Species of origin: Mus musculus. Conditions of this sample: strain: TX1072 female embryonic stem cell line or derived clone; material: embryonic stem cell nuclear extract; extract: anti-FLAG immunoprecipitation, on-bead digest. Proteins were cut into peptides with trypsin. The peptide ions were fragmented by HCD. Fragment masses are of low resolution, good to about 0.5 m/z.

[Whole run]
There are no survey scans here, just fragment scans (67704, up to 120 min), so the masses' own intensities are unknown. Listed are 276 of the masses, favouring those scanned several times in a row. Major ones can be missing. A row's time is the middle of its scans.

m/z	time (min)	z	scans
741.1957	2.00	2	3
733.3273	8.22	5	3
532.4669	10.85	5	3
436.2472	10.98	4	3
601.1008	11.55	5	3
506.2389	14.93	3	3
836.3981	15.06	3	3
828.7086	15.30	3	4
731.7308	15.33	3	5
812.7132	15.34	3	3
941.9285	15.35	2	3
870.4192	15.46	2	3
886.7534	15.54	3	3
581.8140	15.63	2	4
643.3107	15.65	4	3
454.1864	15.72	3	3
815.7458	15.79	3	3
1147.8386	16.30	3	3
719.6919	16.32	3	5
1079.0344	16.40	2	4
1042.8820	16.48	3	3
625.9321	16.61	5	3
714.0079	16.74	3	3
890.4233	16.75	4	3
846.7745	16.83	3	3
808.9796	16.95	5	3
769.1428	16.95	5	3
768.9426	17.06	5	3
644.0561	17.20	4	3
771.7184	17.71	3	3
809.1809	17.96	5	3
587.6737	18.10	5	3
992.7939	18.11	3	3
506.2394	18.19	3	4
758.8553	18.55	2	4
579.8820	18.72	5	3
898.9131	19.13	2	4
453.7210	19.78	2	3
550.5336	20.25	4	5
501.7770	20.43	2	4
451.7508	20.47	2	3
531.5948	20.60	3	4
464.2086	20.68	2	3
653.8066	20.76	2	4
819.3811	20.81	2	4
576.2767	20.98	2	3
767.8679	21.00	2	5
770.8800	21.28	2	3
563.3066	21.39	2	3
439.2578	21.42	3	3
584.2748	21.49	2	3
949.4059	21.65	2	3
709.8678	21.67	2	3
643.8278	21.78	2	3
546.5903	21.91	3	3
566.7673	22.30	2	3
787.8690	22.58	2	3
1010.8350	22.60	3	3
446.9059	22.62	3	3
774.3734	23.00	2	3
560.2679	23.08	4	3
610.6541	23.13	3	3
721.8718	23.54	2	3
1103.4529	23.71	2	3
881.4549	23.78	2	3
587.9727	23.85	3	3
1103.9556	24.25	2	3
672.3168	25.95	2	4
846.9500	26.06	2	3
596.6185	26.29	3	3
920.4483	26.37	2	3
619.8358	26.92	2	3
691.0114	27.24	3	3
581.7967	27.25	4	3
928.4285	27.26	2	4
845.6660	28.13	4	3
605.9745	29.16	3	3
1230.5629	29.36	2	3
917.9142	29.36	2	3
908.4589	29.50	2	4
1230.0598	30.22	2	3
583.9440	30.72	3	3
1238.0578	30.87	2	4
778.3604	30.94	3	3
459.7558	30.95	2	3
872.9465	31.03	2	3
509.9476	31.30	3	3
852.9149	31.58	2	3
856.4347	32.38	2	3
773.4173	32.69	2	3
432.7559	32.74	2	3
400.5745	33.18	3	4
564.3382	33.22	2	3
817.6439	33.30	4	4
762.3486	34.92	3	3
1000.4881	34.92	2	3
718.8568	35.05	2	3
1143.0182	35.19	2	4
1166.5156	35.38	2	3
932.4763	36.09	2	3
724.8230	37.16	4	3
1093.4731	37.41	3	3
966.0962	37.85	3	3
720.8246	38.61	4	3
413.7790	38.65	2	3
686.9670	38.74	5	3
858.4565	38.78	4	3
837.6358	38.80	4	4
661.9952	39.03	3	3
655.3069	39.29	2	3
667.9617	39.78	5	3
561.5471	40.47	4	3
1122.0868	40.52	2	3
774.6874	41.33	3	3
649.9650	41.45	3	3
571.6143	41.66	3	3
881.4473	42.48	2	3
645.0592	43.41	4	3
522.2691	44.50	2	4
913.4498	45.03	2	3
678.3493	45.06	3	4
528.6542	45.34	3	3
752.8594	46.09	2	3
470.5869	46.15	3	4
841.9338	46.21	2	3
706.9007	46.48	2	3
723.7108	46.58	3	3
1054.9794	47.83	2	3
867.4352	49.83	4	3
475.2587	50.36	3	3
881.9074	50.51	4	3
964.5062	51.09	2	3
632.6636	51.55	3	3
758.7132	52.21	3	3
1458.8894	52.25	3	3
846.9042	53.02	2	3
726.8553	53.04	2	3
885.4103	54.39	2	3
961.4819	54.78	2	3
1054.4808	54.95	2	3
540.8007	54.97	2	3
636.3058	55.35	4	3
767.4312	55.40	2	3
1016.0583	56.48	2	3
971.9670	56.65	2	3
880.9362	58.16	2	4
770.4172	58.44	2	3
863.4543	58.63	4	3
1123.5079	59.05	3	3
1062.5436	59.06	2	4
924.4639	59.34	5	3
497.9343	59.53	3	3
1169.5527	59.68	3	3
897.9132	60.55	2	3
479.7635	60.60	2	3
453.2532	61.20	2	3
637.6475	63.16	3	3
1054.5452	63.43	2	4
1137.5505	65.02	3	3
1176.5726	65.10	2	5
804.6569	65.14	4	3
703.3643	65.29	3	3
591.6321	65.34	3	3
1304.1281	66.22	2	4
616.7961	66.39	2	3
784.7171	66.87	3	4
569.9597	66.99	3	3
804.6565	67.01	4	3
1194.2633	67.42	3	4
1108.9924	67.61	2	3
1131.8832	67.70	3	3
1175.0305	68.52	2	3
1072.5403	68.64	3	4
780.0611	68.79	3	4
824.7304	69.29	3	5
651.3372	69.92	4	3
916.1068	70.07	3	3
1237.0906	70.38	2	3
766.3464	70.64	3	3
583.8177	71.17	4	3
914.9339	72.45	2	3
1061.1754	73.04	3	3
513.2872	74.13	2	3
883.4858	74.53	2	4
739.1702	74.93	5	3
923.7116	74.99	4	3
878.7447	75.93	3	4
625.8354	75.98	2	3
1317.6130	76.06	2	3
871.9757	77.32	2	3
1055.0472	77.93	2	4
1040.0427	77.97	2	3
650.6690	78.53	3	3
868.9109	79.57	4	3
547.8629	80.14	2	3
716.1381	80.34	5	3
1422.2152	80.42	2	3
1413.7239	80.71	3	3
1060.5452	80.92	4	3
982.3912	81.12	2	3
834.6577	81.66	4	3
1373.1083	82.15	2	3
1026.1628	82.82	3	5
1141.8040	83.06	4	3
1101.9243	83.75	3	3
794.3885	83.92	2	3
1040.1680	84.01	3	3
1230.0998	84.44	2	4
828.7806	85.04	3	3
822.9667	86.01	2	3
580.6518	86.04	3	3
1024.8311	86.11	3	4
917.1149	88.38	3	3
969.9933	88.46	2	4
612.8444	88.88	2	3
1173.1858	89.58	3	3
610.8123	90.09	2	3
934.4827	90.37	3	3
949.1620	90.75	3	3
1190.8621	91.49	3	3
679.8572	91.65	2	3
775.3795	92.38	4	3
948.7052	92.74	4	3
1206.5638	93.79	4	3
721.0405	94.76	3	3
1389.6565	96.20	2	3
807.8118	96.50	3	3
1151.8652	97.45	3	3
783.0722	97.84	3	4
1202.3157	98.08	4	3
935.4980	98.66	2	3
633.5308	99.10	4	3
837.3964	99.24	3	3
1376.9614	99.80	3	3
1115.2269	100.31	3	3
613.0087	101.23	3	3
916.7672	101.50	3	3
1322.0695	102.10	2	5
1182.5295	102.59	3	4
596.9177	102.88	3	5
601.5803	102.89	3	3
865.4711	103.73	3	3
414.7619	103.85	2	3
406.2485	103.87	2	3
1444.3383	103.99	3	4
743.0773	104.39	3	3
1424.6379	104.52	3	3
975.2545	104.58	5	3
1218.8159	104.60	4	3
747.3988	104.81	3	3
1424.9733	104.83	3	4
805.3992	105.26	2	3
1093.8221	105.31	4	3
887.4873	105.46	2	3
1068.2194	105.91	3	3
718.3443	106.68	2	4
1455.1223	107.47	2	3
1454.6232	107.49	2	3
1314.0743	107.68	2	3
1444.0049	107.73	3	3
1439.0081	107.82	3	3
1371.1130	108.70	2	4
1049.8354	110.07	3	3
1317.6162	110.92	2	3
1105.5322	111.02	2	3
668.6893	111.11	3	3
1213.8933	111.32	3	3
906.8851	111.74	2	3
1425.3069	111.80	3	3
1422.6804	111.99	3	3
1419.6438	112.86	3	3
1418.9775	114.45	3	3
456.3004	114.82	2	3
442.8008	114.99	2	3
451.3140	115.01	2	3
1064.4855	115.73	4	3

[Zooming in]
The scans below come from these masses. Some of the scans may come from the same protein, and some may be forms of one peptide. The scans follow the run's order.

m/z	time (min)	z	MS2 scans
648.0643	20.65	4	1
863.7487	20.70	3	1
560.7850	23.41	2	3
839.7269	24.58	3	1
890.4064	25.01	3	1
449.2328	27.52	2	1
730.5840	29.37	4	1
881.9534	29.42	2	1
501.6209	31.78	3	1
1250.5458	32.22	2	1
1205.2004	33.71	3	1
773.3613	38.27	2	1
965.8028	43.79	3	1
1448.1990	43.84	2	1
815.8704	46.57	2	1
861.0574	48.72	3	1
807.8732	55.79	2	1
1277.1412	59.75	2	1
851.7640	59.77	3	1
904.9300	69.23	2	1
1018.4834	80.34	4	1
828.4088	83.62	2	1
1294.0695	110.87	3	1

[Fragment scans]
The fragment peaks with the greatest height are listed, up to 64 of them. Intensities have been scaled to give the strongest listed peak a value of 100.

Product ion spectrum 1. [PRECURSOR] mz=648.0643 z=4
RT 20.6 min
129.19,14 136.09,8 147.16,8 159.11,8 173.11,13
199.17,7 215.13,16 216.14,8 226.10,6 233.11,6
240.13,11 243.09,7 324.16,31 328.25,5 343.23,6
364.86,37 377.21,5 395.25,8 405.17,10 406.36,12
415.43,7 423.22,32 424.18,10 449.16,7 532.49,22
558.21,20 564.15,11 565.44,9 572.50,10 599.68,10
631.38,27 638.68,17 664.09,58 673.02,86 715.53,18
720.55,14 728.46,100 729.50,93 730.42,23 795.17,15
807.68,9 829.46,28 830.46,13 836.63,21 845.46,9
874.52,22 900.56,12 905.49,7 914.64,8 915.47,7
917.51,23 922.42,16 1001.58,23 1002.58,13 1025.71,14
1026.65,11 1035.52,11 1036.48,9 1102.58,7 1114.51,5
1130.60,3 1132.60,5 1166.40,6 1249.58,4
Marked peaks:
147.16  y1
631.38  y6
728.46  y7
364.86  y7++
829.46  y8
415.43  y8++
900.56  y9
1001.58  y10
1132.60  y11
1035.52  y21++
324.16  b3
423.22  b4
565.44  b12++
673.02  b14++
795.17  b16++
845.46  b17++
564.15  b17+++
129.19  y1-H2O
1114.51  y11-H2O
405.17  b4-H2O
664.09  b14-H2O++
720.55  b15-H2O++
836.63  b17-H2O++
922.42  b19-H2O++
159.11  a2
395.25  a4
406.36  y4 or b13+++
424.18  b4 13C
830.46  y8 13C
1002.58  y10 13C
Top hit: EGHVPGAAHSEGSQIMTATPPQTSAK (0.99)
Source protein: Protein Shroom3 (Shroom3, Q9QXN0)

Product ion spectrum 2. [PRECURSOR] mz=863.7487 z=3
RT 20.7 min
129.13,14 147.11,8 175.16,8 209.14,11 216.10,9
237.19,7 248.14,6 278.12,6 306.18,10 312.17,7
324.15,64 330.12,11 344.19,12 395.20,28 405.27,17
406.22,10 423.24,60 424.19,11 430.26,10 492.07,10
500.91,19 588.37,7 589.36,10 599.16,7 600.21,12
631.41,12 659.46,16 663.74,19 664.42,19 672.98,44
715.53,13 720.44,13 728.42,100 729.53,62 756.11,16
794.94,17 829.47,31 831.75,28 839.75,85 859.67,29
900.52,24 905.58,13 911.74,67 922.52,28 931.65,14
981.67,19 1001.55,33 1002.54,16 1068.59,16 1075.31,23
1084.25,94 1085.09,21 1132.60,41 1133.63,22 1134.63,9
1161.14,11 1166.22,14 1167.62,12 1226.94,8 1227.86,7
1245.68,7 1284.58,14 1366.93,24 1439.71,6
The same neutral mass as scan 1, at another charge and at about the same time. Shared peaks include that scan's b16++, y1, y6, y7, y8, y9, y10 and y11.
Marked peaks:
147.11  y1
631.41  y6
728.42  y7
829.47  y8
900.52  y9
1001.55  y10
1132.60  y11
1245.68  y12
1084.25  y22++
756.11  y23+++
324.15  b3
423.24  b4
672.98  b14++
794.94  b16++
931.65  b19++
129.13  y1-H2O
306.18  b3-H2O
405.27  b4-H2O
1439.71  b15-H2O
720.44  b15-H2O++
922.52  b19-H2O++
395.20  a4
424.19  b4 13C
1002.54  y10 13C
Top hit: EGHVPGAAHSEGSQIMTATPPQTSAK (0.90)
Source protein: Protein Shroom3 (Shroom3, Q9QXN0)

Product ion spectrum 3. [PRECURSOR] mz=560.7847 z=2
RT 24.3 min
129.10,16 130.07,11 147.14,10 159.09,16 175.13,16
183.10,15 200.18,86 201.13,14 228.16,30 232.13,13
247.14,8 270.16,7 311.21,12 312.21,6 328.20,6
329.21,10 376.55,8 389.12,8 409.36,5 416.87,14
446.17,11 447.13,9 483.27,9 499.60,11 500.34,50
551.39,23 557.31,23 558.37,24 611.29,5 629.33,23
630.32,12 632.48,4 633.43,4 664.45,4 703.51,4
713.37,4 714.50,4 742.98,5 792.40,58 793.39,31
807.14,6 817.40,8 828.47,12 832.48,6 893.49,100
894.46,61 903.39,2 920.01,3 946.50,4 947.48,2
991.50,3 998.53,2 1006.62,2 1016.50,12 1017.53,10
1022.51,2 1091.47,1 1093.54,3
Marked peaks:
175.13  y1
500.34  y4
629.33  y5
792.40  y6
893.49  y7
1006.62  y8
228.16  b2
329.21  b3
817.40  b7
946.50  b8
483.27  y4-NH3
611.29  y5-H2O
311.21  b3-H2O
200.18  a2
630.32  y5 13C
793.39  y6 13C
894.46  y7 13C
947.48  b8 13C
Top hit: NLTYEPVER (0.99)
Source protein: Protein Shroom3 (Shroom3, Q9QXN0)

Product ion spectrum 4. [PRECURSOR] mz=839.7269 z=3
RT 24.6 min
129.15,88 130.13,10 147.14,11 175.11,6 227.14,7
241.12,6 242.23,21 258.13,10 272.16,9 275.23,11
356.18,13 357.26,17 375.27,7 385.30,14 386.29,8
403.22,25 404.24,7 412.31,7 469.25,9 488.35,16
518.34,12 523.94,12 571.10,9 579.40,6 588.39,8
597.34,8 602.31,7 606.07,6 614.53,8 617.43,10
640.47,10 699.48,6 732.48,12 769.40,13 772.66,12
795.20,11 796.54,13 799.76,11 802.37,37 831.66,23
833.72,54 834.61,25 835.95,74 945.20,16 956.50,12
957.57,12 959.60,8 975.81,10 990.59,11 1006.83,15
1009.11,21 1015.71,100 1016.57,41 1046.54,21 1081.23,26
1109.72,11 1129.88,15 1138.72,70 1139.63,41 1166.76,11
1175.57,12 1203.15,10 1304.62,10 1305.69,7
Marked peaks:
147.14  y1
275.23  y2
518.34  y4
617.43  y5
732.48  y6
1046.54  y9
523.94  y9++
1175.57  y10
588.39  y10++
1304.62  y11
602.31  y15+++
1015.71  y17++
1081.23  y18++
1138.72  y19++
802.37  y20+++
242.23  b2
357.26  b3
488.35  b4
956.50  b8
129.15  y1-H2O
258.13  y2-NH3
579.40  y10-H2O++
833.72  precursor-H2O+++
1305.69  y11 13C
Top hit: IKDMPEELQEEEGQEDVNEKK (0.99)
Source protein: Protein Shroom3 (Shroom3, Q9QXN0)

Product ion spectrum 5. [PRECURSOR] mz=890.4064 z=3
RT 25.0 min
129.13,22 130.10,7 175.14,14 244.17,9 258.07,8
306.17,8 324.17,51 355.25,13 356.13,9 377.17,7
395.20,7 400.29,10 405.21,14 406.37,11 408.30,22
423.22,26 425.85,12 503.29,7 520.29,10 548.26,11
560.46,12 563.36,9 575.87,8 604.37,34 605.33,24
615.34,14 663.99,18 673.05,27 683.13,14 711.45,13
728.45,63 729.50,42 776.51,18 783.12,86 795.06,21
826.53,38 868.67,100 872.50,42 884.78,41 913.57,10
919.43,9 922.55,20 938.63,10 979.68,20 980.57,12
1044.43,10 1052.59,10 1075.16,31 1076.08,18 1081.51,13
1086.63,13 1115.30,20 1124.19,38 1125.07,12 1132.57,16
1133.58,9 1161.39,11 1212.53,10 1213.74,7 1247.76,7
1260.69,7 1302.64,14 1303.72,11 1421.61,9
Compared with scan 1, this peptide measures about 79.97 Da heavier. Recurring here: scan 1's b3, b4, b14++, b16++ and y7. Shifted by that mass: scan 1's y10 to 1081.51, y11 to 1212.53.
Marked peaks:
728.45  y7
1081.51  y10
1212.53  y11
1124.19  y22++
783.12  y23+++
324.17  b3
423.22  b4
520.29  b5
673.05  b14++
795.06  b16++
1132.57  b22++
129.13  y1-H2O
306.17  b3-H2O
405.21  b4-H2O
503.29  b5-NH3
922.55  b19-H3PO4++
395.20  a4
1044.43  a11
711.45  y7-NH3 or y21-H2O+++
1075.16  y22-H3PO4++ or y21++
884.78  precursor-H2O+++
Top hit: EGHVPGAAHSEGSQIMTAT(ph)PPQTSAK (0.85); something unlisted (0.15)
Source protein: Protein Shroom3 (Shroom3, Q9QXN0)

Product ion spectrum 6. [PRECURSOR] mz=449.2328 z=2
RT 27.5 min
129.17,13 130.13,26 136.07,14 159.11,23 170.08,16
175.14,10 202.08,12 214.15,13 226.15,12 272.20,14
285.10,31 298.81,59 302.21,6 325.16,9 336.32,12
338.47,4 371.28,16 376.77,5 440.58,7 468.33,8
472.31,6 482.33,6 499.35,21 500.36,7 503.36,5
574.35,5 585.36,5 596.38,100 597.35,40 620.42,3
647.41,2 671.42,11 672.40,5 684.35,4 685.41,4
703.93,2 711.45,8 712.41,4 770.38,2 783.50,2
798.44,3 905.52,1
Marked peaks:
175.14  y1
272.20  y2
371.28  y3
499.35  y4
596.38  y5
298.81  y5++
711.45  y6
302.21  b2
482.33  y4-NH3
500.36  y4 13C
597.35  y5 13C
712.41  y6 13C
Top hit: WDPQVPR (0.99)
Source protein: Protein Shroom3 (Shroom3, Q9QXN0)

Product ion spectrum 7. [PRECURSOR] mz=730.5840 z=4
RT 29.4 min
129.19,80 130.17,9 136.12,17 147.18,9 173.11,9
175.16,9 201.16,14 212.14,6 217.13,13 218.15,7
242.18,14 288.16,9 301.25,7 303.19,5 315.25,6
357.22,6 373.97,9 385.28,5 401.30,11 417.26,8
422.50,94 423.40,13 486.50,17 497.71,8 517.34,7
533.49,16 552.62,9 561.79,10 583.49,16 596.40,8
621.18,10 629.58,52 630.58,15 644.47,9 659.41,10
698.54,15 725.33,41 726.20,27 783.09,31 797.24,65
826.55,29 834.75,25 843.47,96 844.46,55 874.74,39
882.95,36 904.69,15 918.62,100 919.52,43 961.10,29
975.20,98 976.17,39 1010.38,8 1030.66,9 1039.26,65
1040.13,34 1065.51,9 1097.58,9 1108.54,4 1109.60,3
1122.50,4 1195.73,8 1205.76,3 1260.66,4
Marked peaks:
175.16  y1
373.97  y6++
843.47  y7
422.50  y7++
486.50  y8++
401.30  b3
201.16  b3++
725.33  b12++
783.09  b13++
826.55  b14++
882.95  b15++
918.62  b16++
975.20  b17++
1039.26  b18++
129.19  a1
844.46  y7 13C
Top hit: REDSMEDRGEEDDSLAIKPPQQMSR (0.90)
Source protein: Cyclin-dependent kinase 11B (Cdk11b, P24788)

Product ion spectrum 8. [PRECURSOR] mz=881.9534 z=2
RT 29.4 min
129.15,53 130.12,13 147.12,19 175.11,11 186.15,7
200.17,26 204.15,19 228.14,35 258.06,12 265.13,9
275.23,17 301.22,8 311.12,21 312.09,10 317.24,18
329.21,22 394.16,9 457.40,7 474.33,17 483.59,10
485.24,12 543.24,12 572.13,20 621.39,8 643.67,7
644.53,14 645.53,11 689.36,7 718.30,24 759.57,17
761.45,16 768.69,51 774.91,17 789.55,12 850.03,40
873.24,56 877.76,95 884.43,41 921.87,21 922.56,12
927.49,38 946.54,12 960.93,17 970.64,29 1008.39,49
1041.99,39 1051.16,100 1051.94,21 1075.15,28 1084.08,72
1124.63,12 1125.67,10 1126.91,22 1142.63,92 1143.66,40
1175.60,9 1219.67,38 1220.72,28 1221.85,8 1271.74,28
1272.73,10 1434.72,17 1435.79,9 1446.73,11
Relative to scan 3, this peptide measures about 642.34 Da heavier. Shared peaks include that scan's b2 and b3. Moved by the same mass: that scan's y4 to 1142.63 (y10 here), y5 to 1271.74 (y11 here), y6 to 1434.72 (y12 here).
Marked peaks:
147.12  y1
204.15  y2
317.24  y3
946.54  y8
1142.63  y10
1271.74  y11
1434.72  y12
768.69  y13++
228.14  b2
329.21  b3
621.39  b5
718.30  b6
1446.73  b12
129.15  y1-H2O
186.15  y2-H2O
543.24  y5-NH3
1124.63  y10-H2O
759.57  y13-H2O++
311.12  b3-H2O
474.33  b4-H2O
200.17  a2
301.22  a3
1175.60  a10
873.24  precursor-H2O++
1125.67  y10-H2O 13C
1143.66  y10 13C
1272.73  y11 13C
1435.79  y12 13C
Top hit: NLTYEPVERTQDLGK (0.99)
Source protein: Protein Shroom3 (Shroom3, Q9QXN0)

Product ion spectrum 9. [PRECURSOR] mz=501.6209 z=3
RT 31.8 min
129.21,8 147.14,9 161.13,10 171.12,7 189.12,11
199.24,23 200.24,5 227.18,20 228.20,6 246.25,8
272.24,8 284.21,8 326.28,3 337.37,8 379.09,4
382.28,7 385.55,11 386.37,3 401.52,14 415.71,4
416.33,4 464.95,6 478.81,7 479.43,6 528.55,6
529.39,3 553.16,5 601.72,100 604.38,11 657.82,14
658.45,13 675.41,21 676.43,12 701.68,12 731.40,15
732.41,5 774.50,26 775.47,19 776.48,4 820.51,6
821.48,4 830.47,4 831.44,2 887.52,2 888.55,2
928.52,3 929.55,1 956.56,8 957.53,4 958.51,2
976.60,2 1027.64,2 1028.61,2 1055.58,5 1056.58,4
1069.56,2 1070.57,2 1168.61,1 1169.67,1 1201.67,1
Marked peaks:
147.14  y1
246.25  y2
820.51  y7
976.60  y8
553.16  y9++
1201.67  y10
601.72  y10++
401.52  y10+++
657.82  y11++
701.68  y12++
189.12  b2
129.21  y1-H2O
171.12  b2-H2O
284.21  b3-H2O
956.56  b9-H2O
478.81  b9-H2O++
161.13  a2
821.48  y7 13C
Top hit: TSLPQRPPPPWVK (0.99)
Source protein: Protein Shroom3 (Shroom3, Q9QXN0)

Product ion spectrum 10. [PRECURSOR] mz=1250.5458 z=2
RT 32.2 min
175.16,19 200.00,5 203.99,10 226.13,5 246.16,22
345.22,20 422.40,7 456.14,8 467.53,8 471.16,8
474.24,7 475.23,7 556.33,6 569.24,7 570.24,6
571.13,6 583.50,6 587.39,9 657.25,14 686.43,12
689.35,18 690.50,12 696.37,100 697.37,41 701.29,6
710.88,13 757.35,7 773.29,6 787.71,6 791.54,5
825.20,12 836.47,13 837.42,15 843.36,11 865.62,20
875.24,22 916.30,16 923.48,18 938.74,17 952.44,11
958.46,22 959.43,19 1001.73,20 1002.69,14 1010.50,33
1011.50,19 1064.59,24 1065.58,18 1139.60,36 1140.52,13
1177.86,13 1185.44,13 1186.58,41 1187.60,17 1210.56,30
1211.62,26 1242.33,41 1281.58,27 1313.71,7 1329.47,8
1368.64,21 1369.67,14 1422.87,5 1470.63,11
Marked peaks:
175.16  y1
246.16  y2
474.24  y4
689.35  y6
836.47  y7
923.48  y8
1010.50  y9
1139.60  y10
1210.56  y11
1281.58  y12
1368.64  y13
587.39  b6
456.14  b5-NH3
569.24  b6-H2O
657.25  b7-NH3
843.36  b9-NH3
345.22  y3 or b4
1011.50  y9 13C
1140.52  y10 13C
1211.62  y11 13C
1369.67  y13 13C
Top hit: AADSQNSGEGNTSAAESSFSQEVAR (0.99)
Source protein: Nucleoprotein TPR (Tpr, F6ZDS4)

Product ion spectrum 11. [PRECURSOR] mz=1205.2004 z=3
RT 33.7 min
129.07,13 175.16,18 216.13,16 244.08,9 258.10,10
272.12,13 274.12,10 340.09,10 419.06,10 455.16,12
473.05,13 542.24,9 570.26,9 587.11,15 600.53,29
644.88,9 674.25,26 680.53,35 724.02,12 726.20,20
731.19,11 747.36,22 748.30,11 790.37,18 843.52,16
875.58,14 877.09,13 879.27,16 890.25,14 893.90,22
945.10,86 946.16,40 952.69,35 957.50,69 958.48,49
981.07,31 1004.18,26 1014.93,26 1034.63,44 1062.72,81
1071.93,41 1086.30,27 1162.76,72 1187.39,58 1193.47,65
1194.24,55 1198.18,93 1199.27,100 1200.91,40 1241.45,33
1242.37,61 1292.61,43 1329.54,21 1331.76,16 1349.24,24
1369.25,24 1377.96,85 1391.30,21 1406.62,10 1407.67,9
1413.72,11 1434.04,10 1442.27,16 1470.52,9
Marked peaks:
175.16  y1
747.36  y7
875.58  y8
680.53  y12++
1062.72  y19++
1162.76  y21++
1198.18  y22++
1349.24  y25++
1377.96  y26++
1442.27  y27++
1470.52  y28++
981.07  y28+++
258.10  b3
473.05  b5
587.11  b6
674.25  b7
731.19  b8
1434.04  b28++
455.16  b5-H2O
570.26  b6-NH3
644.88  y11++ or y17-H2O+++
1241.45  b25++ or y23++
1199.27  precursor-H2O+++
748.30  y7 13C
Top hit: AADSQNSGEGNTSAAESSFSQEVAREQQPTSASER (0.90)
Source protein: Nucleoprotein TPR (Tpr, F6ZDS4)

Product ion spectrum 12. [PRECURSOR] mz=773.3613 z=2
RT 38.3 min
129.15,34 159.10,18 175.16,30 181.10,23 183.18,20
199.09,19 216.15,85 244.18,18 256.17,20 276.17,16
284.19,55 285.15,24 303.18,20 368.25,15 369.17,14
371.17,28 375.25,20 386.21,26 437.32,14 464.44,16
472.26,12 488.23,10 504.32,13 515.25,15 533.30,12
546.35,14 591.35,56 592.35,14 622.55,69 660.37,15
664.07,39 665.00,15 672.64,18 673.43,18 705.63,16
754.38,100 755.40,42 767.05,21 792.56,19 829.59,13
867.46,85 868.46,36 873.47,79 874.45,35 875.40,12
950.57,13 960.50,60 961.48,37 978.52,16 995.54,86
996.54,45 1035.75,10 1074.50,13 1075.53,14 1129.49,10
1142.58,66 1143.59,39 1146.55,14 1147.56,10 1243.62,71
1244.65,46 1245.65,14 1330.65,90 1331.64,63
Marked peaks:
175.16  y1
375.25  y3
504.32  y4
591.35  y5
754.38  y6
867.46  y7
995.54  y8
1142.58  y9
1243.62  y10
622.55  y10++
1330.65  y11
216.15  b2
303.18  b3
792.56  b7
978.52  y8-NH3
199.09  b2-NH3
386.21  b4-H2O
533.30  b5-H2O
592.35  y5 13C
755.40  y6 13C
868.46  y7 13C
996.54  y8 13C
1143.59  y9 13C
1244.65  y10 13C
1331.64  y11 13C
Top hit: SQSTFQLYSEAER (0.99)
Source protein: Protein Shroom3 (Shroom3, Q9QXN0)

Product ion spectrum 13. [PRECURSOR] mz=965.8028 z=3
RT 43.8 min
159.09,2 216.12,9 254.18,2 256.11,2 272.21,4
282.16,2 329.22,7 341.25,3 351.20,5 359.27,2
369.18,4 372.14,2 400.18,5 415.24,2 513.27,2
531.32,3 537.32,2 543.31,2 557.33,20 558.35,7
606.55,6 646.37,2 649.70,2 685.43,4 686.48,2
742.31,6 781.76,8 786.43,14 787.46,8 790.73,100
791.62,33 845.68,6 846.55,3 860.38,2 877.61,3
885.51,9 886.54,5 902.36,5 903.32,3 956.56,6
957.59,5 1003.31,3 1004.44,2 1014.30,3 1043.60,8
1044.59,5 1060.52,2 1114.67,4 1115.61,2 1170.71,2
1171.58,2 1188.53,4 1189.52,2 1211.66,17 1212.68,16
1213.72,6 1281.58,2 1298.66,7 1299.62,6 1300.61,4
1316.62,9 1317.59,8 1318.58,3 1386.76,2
Marked peaks:
272.21  y2
359.27  y3
557.33  y5
685.43  y6
786.43  y7
885.51  y8
956.56  y9
1043.60  y10
1114.67  y11
1211.66  y12
1298.66  y13
790.73  y16++
216.12  b2
329.22  b3
400.18  b4
531.32  b5
646.37  b6
902.36  b8
1060.52  b10
1188.53  b11
1316.62  b12
254.18  y2-H2O
341.25  y3-H2O
513.27  b5-H2O
558.35  y5 13C
686.48  y6 13C
787.46  y7 13C
886.54  y8 13C
903.32  b8 13C
957.59  y9 13C
1044.59  y10 13C
1115.61  y11 13C
1189.52  b11 13C
1212.68  y12 13C
1317.59  b12 13C
Top hit: SQLAMDQQTGQQPPSSPASAVTQPTSPR (0.99)
Source protein: Protein Shroom3 (Shroom3, Q9QXN0)

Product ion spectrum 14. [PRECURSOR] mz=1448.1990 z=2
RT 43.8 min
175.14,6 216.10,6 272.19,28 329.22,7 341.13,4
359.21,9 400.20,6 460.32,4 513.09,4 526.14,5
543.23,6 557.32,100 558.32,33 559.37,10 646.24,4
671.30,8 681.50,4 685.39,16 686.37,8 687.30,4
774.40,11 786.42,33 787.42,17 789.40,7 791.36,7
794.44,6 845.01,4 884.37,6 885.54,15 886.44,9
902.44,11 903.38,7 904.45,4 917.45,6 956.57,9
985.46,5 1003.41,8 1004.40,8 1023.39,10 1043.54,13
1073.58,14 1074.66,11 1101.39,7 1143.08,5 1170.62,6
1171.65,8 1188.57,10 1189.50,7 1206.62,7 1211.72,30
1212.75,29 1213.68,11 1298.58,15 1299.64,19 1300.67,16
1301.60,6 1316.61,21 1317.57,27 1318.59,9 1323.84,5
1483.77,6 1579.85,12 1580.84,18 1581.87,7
The same neutral mass as scan 13, at another charge and at about the same time. Shared peaks include scan 13's y3, y5, y6, y7, y8, y9, y10 and y12.
Marked peaks:
175.14  y1
272.19  y2
359.21  y3
460.32  y4
557.32  y5
685.39  y6
786.42  y7
885.54  y8
956.57  y9
1043.54  y10
1211.72  y12
1579.85  y16
216.10  b2
329.22  b3
400.20  b4
646.24  b6
774.40  b7
902.44  b8
1003.41  b9
1188.57  b11
1316.61  b12
341.13  y3-H2O
884.37  b8-H2O
985.46  b9-H2O
1170.62  b11-H2O
1171.65  b11-NH3
1298.58  b12-H2O
1299.64  b12-NH3
558.32  y5 13C
686.37  y6 13C
787.42  y7 13C
886.44  y8 13C
903.38  b8 13C
1189.50  b11 13C
1212.75  y12 13C
1300.67  b12-NH3 13C
Top hit: SQLAMDQQTGQQPPSSPASAVTQPTSPR (0.99)
Source protein: Protein Shroom3 (Shroom3, Q9QXN0)

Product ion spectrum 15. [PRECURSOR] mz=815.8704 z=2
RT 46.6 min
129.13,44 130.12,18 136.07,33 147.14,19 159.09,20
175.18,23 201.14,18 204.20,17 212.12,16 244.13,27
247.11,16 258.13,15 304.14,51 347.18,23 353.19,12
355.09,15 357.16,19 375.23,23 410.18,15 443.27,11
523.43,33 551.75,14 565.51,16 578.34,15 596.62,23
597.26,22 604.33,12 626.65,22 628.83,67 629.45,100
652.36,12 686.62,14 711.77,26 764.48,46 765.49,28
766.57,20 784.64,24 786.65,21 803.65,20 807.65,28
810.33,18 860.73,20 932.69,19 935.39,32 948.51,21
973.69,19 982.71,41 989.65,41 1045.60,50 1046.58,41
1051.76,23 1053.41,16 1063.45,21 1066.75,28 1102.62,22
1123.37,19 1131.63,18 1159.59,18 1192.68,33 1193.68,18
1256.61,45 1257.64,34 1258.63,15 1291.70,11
Marked peaks:
147.14  y1
204.20  y2
578.34  y6
764.48  y7
948.51  y9
1045.60  y10
523.43  y10++
1102.62  y11
551.75  y11++
1159.59  y12
1256.61  y13
628.83  y13++
247.11  b2
304.14  b3
375.23  b4
1053.41  b11
129.13  y1-H2O
357.16  b4-H2O
347.18  a4
159.09  imm. W
765.49  y7 13C
1046.58  y10 13C
Top hit: MDGAPGGPPSWGM(ox)VAGK (0.99)
Source protein: Protein Shroom3 (Shroom3, Q9QXN0)

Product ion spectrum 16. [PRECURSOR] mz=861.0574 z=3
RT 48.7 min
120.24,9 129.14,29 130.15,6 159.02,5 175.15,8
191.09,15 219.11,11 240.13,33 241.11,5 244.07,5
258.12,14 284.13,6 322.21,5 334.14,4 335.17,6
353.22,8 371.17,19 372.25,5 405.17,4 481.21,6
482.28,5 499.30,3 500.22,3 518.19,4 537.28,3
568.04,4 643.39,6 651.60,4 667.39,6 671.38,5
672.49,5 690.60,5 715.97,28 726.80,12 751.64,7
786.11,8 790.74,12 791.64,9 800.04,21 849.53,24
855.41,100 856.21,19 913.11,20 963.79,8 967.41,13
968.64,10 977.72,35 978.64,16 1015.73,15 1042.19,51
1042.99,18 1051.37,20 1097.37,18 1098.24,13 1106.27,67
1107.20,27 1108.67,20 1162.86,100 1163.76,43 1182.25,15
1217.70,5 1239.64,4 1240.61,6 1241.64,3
Marked peaks:
518.19  y5
667.39  y13++
715.97  y14++
751.64  y15++
800.04  y16++
849.53  y17++
1015.73  y20++
1051.37  y21++
1182.25  y23++
1217.70  y24++
219.11  b2
481.21  b4
129.14  y1-H2O
258.12  y2-NH3
1042.19  y21-H2O++
191.09  a2
1108.67  y22++ or y11
855.41  precursor-H2O+++
Top hit: FAFDACNDVPAPPKESSASEGADQK (0.99)
Source protein: Scaffold attachment factor B1 (Safb, D3YXK2) (or a close relative)

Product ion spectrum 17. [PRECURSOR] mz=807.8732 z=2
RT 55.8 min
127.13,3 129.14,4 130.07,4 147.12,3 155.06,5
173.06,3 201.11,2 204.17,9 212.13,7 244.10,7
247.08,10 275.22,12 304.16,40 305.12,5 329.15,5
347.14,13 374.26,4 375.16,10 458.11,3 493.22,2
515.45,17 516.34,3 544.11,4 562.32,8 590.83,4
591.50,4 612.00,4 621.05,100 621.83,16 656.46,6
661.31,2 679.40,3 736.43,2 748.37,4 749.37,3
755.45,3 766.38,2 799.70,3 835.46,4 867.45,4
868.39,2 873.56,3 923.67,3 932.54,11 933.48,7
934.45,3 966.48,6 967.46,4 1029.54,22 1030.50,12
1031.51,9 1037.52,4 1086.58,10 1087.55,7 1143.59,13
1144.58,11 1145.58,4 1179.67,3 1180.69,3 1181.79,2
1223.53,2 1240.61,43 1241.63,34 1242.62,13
Compared with scan 15, the neutral mass is about 15.99 Da lighter. Shared peaks include that scan's b2, b3, b4, y1 and y2. Moved by the same mass, divided by the ion's charge: that scan's y6 to 562.32, y7 to 748.37, y9 to 932.54, y10 to 1029.54, y10++ to 515.45.
Marked peaks:
147.12  y1
204.17  y2
275.22  y3
374.26  y4
562.32  y6
748.37  y7
835.46  y8
932.54  y9
1029.54  y10
515.45  y10++
1086.58  y11
1143.59  y12
1240.61  y13
621.05  y13++
656.46  y14++
247.08  b2
304.16  b3
375.16  b4
867.45  b10
129.14  y1-H2O
1223.53  b13-H2O
347.14  a4
868.39  b10 13C
933.48  y9 13C
1030.50  y10 13C
1087.55  y11 13C
1144.58  y12 13C
Top hit: MDGAPGGPPSWGMVAGK (0.99)
Source protein: Protein Shroom3 (Shroom3, Q9QXN0)

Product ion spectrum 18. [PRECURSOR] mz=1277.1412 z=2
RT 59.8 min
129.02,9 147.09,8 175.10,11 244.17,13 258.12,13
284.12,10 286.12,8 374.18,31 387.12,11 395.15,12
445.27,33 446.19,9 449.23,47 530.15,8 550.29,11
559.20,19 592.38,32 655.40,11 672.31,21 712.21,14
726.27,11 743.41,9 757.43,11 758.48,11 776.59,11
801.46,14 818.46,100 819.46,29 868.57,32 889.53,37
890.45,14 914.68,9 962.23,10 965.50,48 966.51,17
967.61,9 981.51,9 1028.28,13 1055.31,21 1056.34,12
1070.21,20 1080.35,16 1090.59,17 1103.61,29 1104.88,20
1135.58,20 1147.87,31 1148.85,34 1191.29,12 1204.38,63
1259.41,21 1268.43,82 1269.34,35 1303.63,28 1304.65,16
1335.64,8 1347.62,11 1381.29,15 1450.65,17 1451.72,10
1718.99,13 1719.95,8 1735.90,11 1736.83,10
Marked peaks:
147.09  y1
374.18  y3
445.27  y4
592.38  y5
818.46  y7
889.53  y8
1103.61  y10
1347.62  y12
1080.35  y20++
1148.85  y21++
258.12  b2
395.15  b3
965.50  b8
1135.58  b10
1335.64  b12
1450.65  b13
776.59  b14++
1735.90  b16
868.57  b16++
981.51  b18++
1090.59  b20++
1204.38  b22++
129.02  y1-H2O
801.46  y7-NH3
757.43  y14-H2O++
1268.43  precursor-H2O++
446.19  y4 13C
819.46  y7 13C
890.45  y8 13C
966.51  b8 13C
1451.72  b13 13C
1736.83  b16 13C
Top hit: WAHAVREDGLAEDTLAPEFANLK (0.99)
Source protein: Protein Shroom3 (Shroom3, Q9QXN0)

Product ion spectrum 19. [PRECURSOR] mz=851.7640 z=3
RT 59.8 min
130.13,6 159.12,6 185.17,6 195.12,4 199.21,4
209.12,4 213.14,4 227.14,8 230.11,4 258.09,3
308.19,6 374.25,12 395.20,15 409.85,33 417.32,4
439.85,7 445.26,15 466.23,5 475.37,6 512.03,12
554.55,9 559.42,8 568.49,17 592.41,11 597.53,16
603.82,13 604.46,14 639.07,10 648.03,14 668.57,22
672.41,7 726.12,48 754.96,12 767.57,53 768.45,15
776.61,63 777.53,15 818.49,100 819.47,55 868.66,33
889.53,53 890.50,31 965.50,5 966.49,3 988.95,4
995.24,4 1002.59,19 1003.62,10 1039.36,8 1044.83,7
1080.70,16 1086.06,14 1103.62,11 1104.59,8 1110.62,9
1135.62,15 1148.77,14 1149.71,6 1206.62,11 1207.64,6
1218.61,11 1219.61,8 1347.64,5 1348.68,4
Same neutral mass as scan 18, in a different charge state and at about the same time. Shared peaks include scan 18's y3, y4, y5, y7, y8, y10, y12 and y21++.
Marked peaks:
374.25  y3
445.26  y4
592.41  y5
818.49  y7
409.85  y7++
889.53  y8
1002.59  y9
1103.62  y10
1218.61  y11
1347.64  y12
995.24  y18++
1044.83  y19++
1148.77  y21++
258.09  b2
395.20  b3
466.23  b4
965.50  b8
1135.62  b10
568.49  b10++
1206.62  b11
603.82  b11++
668.57  b12++
726.12  b13++
776.61  b14++
868.66  b16++
130.13  y1-NH3
767.57  b14-H2O++
230.11  a2
512.03  b9++ or b14-H2O+++
819.47  y7 13C
890.50  y8 13C
966.49  b8 13C
1003.62  y9 13C
1104.59  y10 13C
1207.64  b11 13C
1219.61  y11 13C
1348.68  y12 13C
Top hit: WAHAVREDGLAEDTLAPEFANLK (0.99)
Source protein: Protein Shroom3 (Shroom3, Q9QXN0)

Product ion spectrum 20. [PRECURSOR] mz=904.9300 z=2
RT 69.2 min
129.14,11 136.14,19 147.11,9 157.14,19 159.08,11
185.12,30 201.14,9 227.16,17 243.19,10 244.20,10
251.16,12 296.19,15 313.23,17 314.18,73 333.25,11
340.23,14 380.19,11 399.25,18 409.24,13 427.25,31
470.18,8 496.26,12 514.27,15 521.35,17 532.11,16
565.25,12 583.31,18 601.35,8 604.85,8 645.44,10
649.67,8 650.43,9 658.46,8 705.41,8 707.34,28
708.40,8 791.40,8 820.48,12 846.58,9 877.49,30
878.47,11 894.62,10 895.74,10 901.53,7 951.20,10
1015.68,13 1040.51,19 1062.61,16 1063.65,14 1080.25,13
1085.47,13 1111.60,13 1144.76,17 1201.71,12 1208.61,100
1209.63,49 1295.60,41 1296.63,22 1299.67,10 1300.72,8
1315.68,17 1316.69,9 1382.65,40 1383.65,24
Marked peaks:
147.11  y1
333.25  y2
521.35  y4
650.43  y5
707.34  y6
820.48  y7
877.49  y8
1040.51  y9
1111.60  y10
1208.61  y11
604.85  y11++
1295.60  y12
1382.65  y13
185.12  b2
314.18  b3
427.25  b4
514.27  b5
601.35  b6
129.14  y1-H2O
296.19  b3-H2O
409.24  b4-H2O
496.26  b5-H2O
583.31  b6-H2O
157.14  a2
399.25  a4
136.14  imm. Y
159.08  imm. W
708.40  y6 13C
878.47  y8 13C
1209.63  y11 13C
1296.63  y12 13C
1383.65  y13 13C
Top hit: SPELSSPAYGLGEGMWK (0.99)
Source protein: Protein Shroom3 (Shroom3, Q9QXN0)

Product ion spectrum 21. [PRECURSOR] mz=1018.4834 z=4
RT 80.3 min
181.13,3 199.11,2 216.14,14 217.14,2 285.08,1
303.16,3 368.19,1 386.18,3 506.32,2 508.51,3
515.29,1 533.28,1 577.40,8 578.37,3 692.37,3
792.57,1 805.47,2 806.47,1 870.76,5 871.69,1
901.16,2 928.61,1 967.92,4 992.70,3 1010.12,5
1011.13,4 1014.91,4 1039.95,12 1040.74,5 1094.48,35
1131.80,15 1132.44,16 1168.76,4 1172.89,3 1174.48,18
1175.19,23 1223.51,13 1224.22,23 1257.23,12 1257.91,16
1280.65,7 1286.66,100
Marked peaks:
506.32  y4
577.40  y5
692.37  y6
805.47  y7
508.51  y9++
870.76  y16++
992.70  y18++
1172.89  y21++
1039.95  y28+++
1131.80  y30+++
1174.48  y31+++
1223.51  y32+++
1257.23  y33+++
216.14  b2
303.16  b3
199.11  b2-NH3
386.18  b4-H2O
578.37  y5 13C
806.47  y7 13C
Top hit: SQSTFQLYSEAEREASWSEDRPGTPESPLLDAPFSR (0.99)
Source protein: Protein Shroom3 (Shroom3, Q9QXN0)

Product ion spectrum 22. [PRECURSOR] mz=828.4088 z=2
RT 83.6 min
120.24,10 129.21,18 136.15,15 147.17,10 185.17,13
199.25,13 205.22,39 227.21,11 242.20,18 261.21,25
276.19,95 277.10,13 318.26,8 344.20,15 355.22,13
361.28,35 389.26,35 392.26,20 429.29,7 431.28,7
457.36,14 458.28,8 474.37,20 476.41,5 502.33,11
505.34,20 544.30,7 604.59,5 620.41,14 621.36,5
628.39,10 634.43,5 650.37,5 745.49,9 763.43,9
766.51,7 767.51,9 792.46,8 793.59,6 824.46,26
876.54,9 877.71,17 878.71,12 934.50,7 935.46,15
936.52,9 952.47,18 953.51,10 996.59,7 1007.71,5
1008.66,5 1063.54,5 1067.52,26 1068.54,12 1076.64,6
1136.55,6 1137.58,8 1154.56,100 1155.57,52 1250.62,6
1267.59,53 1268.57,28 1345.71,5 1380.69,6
Marked peaks:
147.17  y1
261.21  y2
392.26  y3
505.34  y4
620.41  y5
767.51  y6
824.46  y7
952.47  y8
1067.52  y9
1154.56  y10
1267.59  y11
634.43  y11++
1380.69  y12
205.22  b2
276.19  b3
389.26  b4
502.33  b5
129.21  y1-H2O
934.50  y8-H2O
935.46  y8-NH3
1136.55  y10-H2O
1137.58  y10-NH3
1250.62  y11-NH3
361.28  a4
474.37  a5
1008.66  a10
621.36  y5 13C
936.52  y8-NH3 13C
953.51  y8 13C
1068.54  y9 13C
1155.57  y10 13C
1268.57  y11 13C
Top hit: FGALLSDQGFDLMNK (0.99)
Source protein: Cyclin-dependent kinase 11B (Cdk11b, P24788)

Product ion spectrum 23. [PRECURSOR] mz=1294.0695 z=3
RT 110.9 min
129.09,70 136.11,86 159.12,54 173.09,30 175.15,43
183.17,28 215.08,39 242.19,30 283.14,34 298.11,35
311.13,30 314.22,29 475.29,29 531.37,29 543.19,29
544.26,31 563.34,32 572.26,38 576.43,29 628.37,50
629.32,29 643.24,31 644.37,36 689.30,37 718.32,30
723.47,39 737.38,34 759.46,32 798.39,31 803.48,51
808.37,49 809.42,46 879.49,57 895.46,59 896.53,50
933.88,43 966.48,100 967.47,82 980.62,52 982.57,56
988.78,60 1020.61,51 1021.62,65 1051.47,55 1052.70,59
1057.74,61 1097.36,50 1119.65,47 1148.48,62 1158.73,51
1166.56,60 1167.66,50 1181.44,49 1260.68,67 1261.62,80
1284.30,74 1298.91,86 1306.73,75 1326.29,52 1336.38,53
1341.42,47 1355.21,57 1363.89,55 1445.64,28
Marked peaks: -
Top hit: no reliable match

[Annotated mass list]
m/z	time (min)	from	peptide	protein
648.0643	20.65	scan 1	EGHVPGAAHSEGSQIMTATPPQTSAK	Shroom3
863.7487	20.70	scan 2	EGHVPGAAHSEGSQIMTATPPQTSAK	Shroom3
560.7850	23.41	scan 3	NLTYEPVER	Shroom3
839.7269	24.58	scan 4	IKDMPEELQEEEGQEDVNEKK	Shroom3
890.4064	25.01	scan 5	EGHVPGAAHSEGSQIMTAT(ph)PPQTSAK	Shroom3
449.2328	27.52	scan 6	WDPQVPR	Shroom3
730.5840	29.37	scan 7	REDSMEDRGEEDDSLAIKPPQQMSR	Cdk11b
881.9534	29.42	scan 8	NLTYEPVERTQDLGK	Shroom3
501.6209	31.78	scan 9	TSLPQRPPPPWVK	Shroom3
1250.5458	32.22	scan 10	AADSQNSGEGNTSAAESSFSQEVAR	Tpr
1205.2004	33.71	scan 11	AADSQNSGEGNTSAAESSFSQEVAREQQPTSASER	Tpr
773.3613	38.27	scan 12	SQSTFQLYSEAER	Shroom3
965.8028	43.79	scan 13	SQLAMDQQTGQQPPSSPASAVTQPTSPR	Shroom3
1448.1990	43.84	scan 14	SQLAMDQQTGQQPPSSPASAVTQPTSPR	Shroom3
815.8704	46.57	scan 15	MDGAPGGPPSWGM(ox)VAGK	Shroom3
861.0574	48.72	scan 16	FAFDACNDVPAPPKESSASEGADQK	Safb (or a close relative)
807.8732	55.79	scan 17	MDGAPGGPPSWGMVAGK	Shroom3
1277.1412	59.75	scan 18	WAHAVREDGLAEDTLAPEFANLK	Shroom3
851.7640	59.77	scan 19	WAHAVREDGLAEDTLAPEFANLK	Shroom3
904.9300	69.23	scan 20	SPELSSPAYGLGEGMWK	Shroom3
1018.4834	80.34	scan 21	SQSTFQLYSEAEREASWSEDRPGTPESPLLDAPFSR	Shroom3
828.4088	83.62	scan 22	FGALLSDQGFDLMNK	Cdk11b
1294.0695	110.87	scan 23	not assigned	-

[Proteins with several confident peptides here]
- Scans 1, 2, 3, 4, 5, 6, 8, 9, 12, 13, 14, 15, 17, 18, 19, 20 and 21: 12 peptides of Protein Shroom3 (Shroom3, Q9QXN0). These scans cover residues 886-921, 1175-1181, 1197-1213, 1368-1412, 1414-1449, 1571-1596, 1629-1643 and 1753-1773 of its 1986 residues.
- Scans 7 and 22: 2 peptides of Cyclin-dependent kinase 11B (Cdk11b, P24788). These scans cover residues 69-93 and 677-691 of its 784 residues.
- Scans 10 and 11: 2 peptides of Nucleoprotein TPR (Tpr, F6ZDS4). These scans cover residues 2099-2133 of its 2431 residues.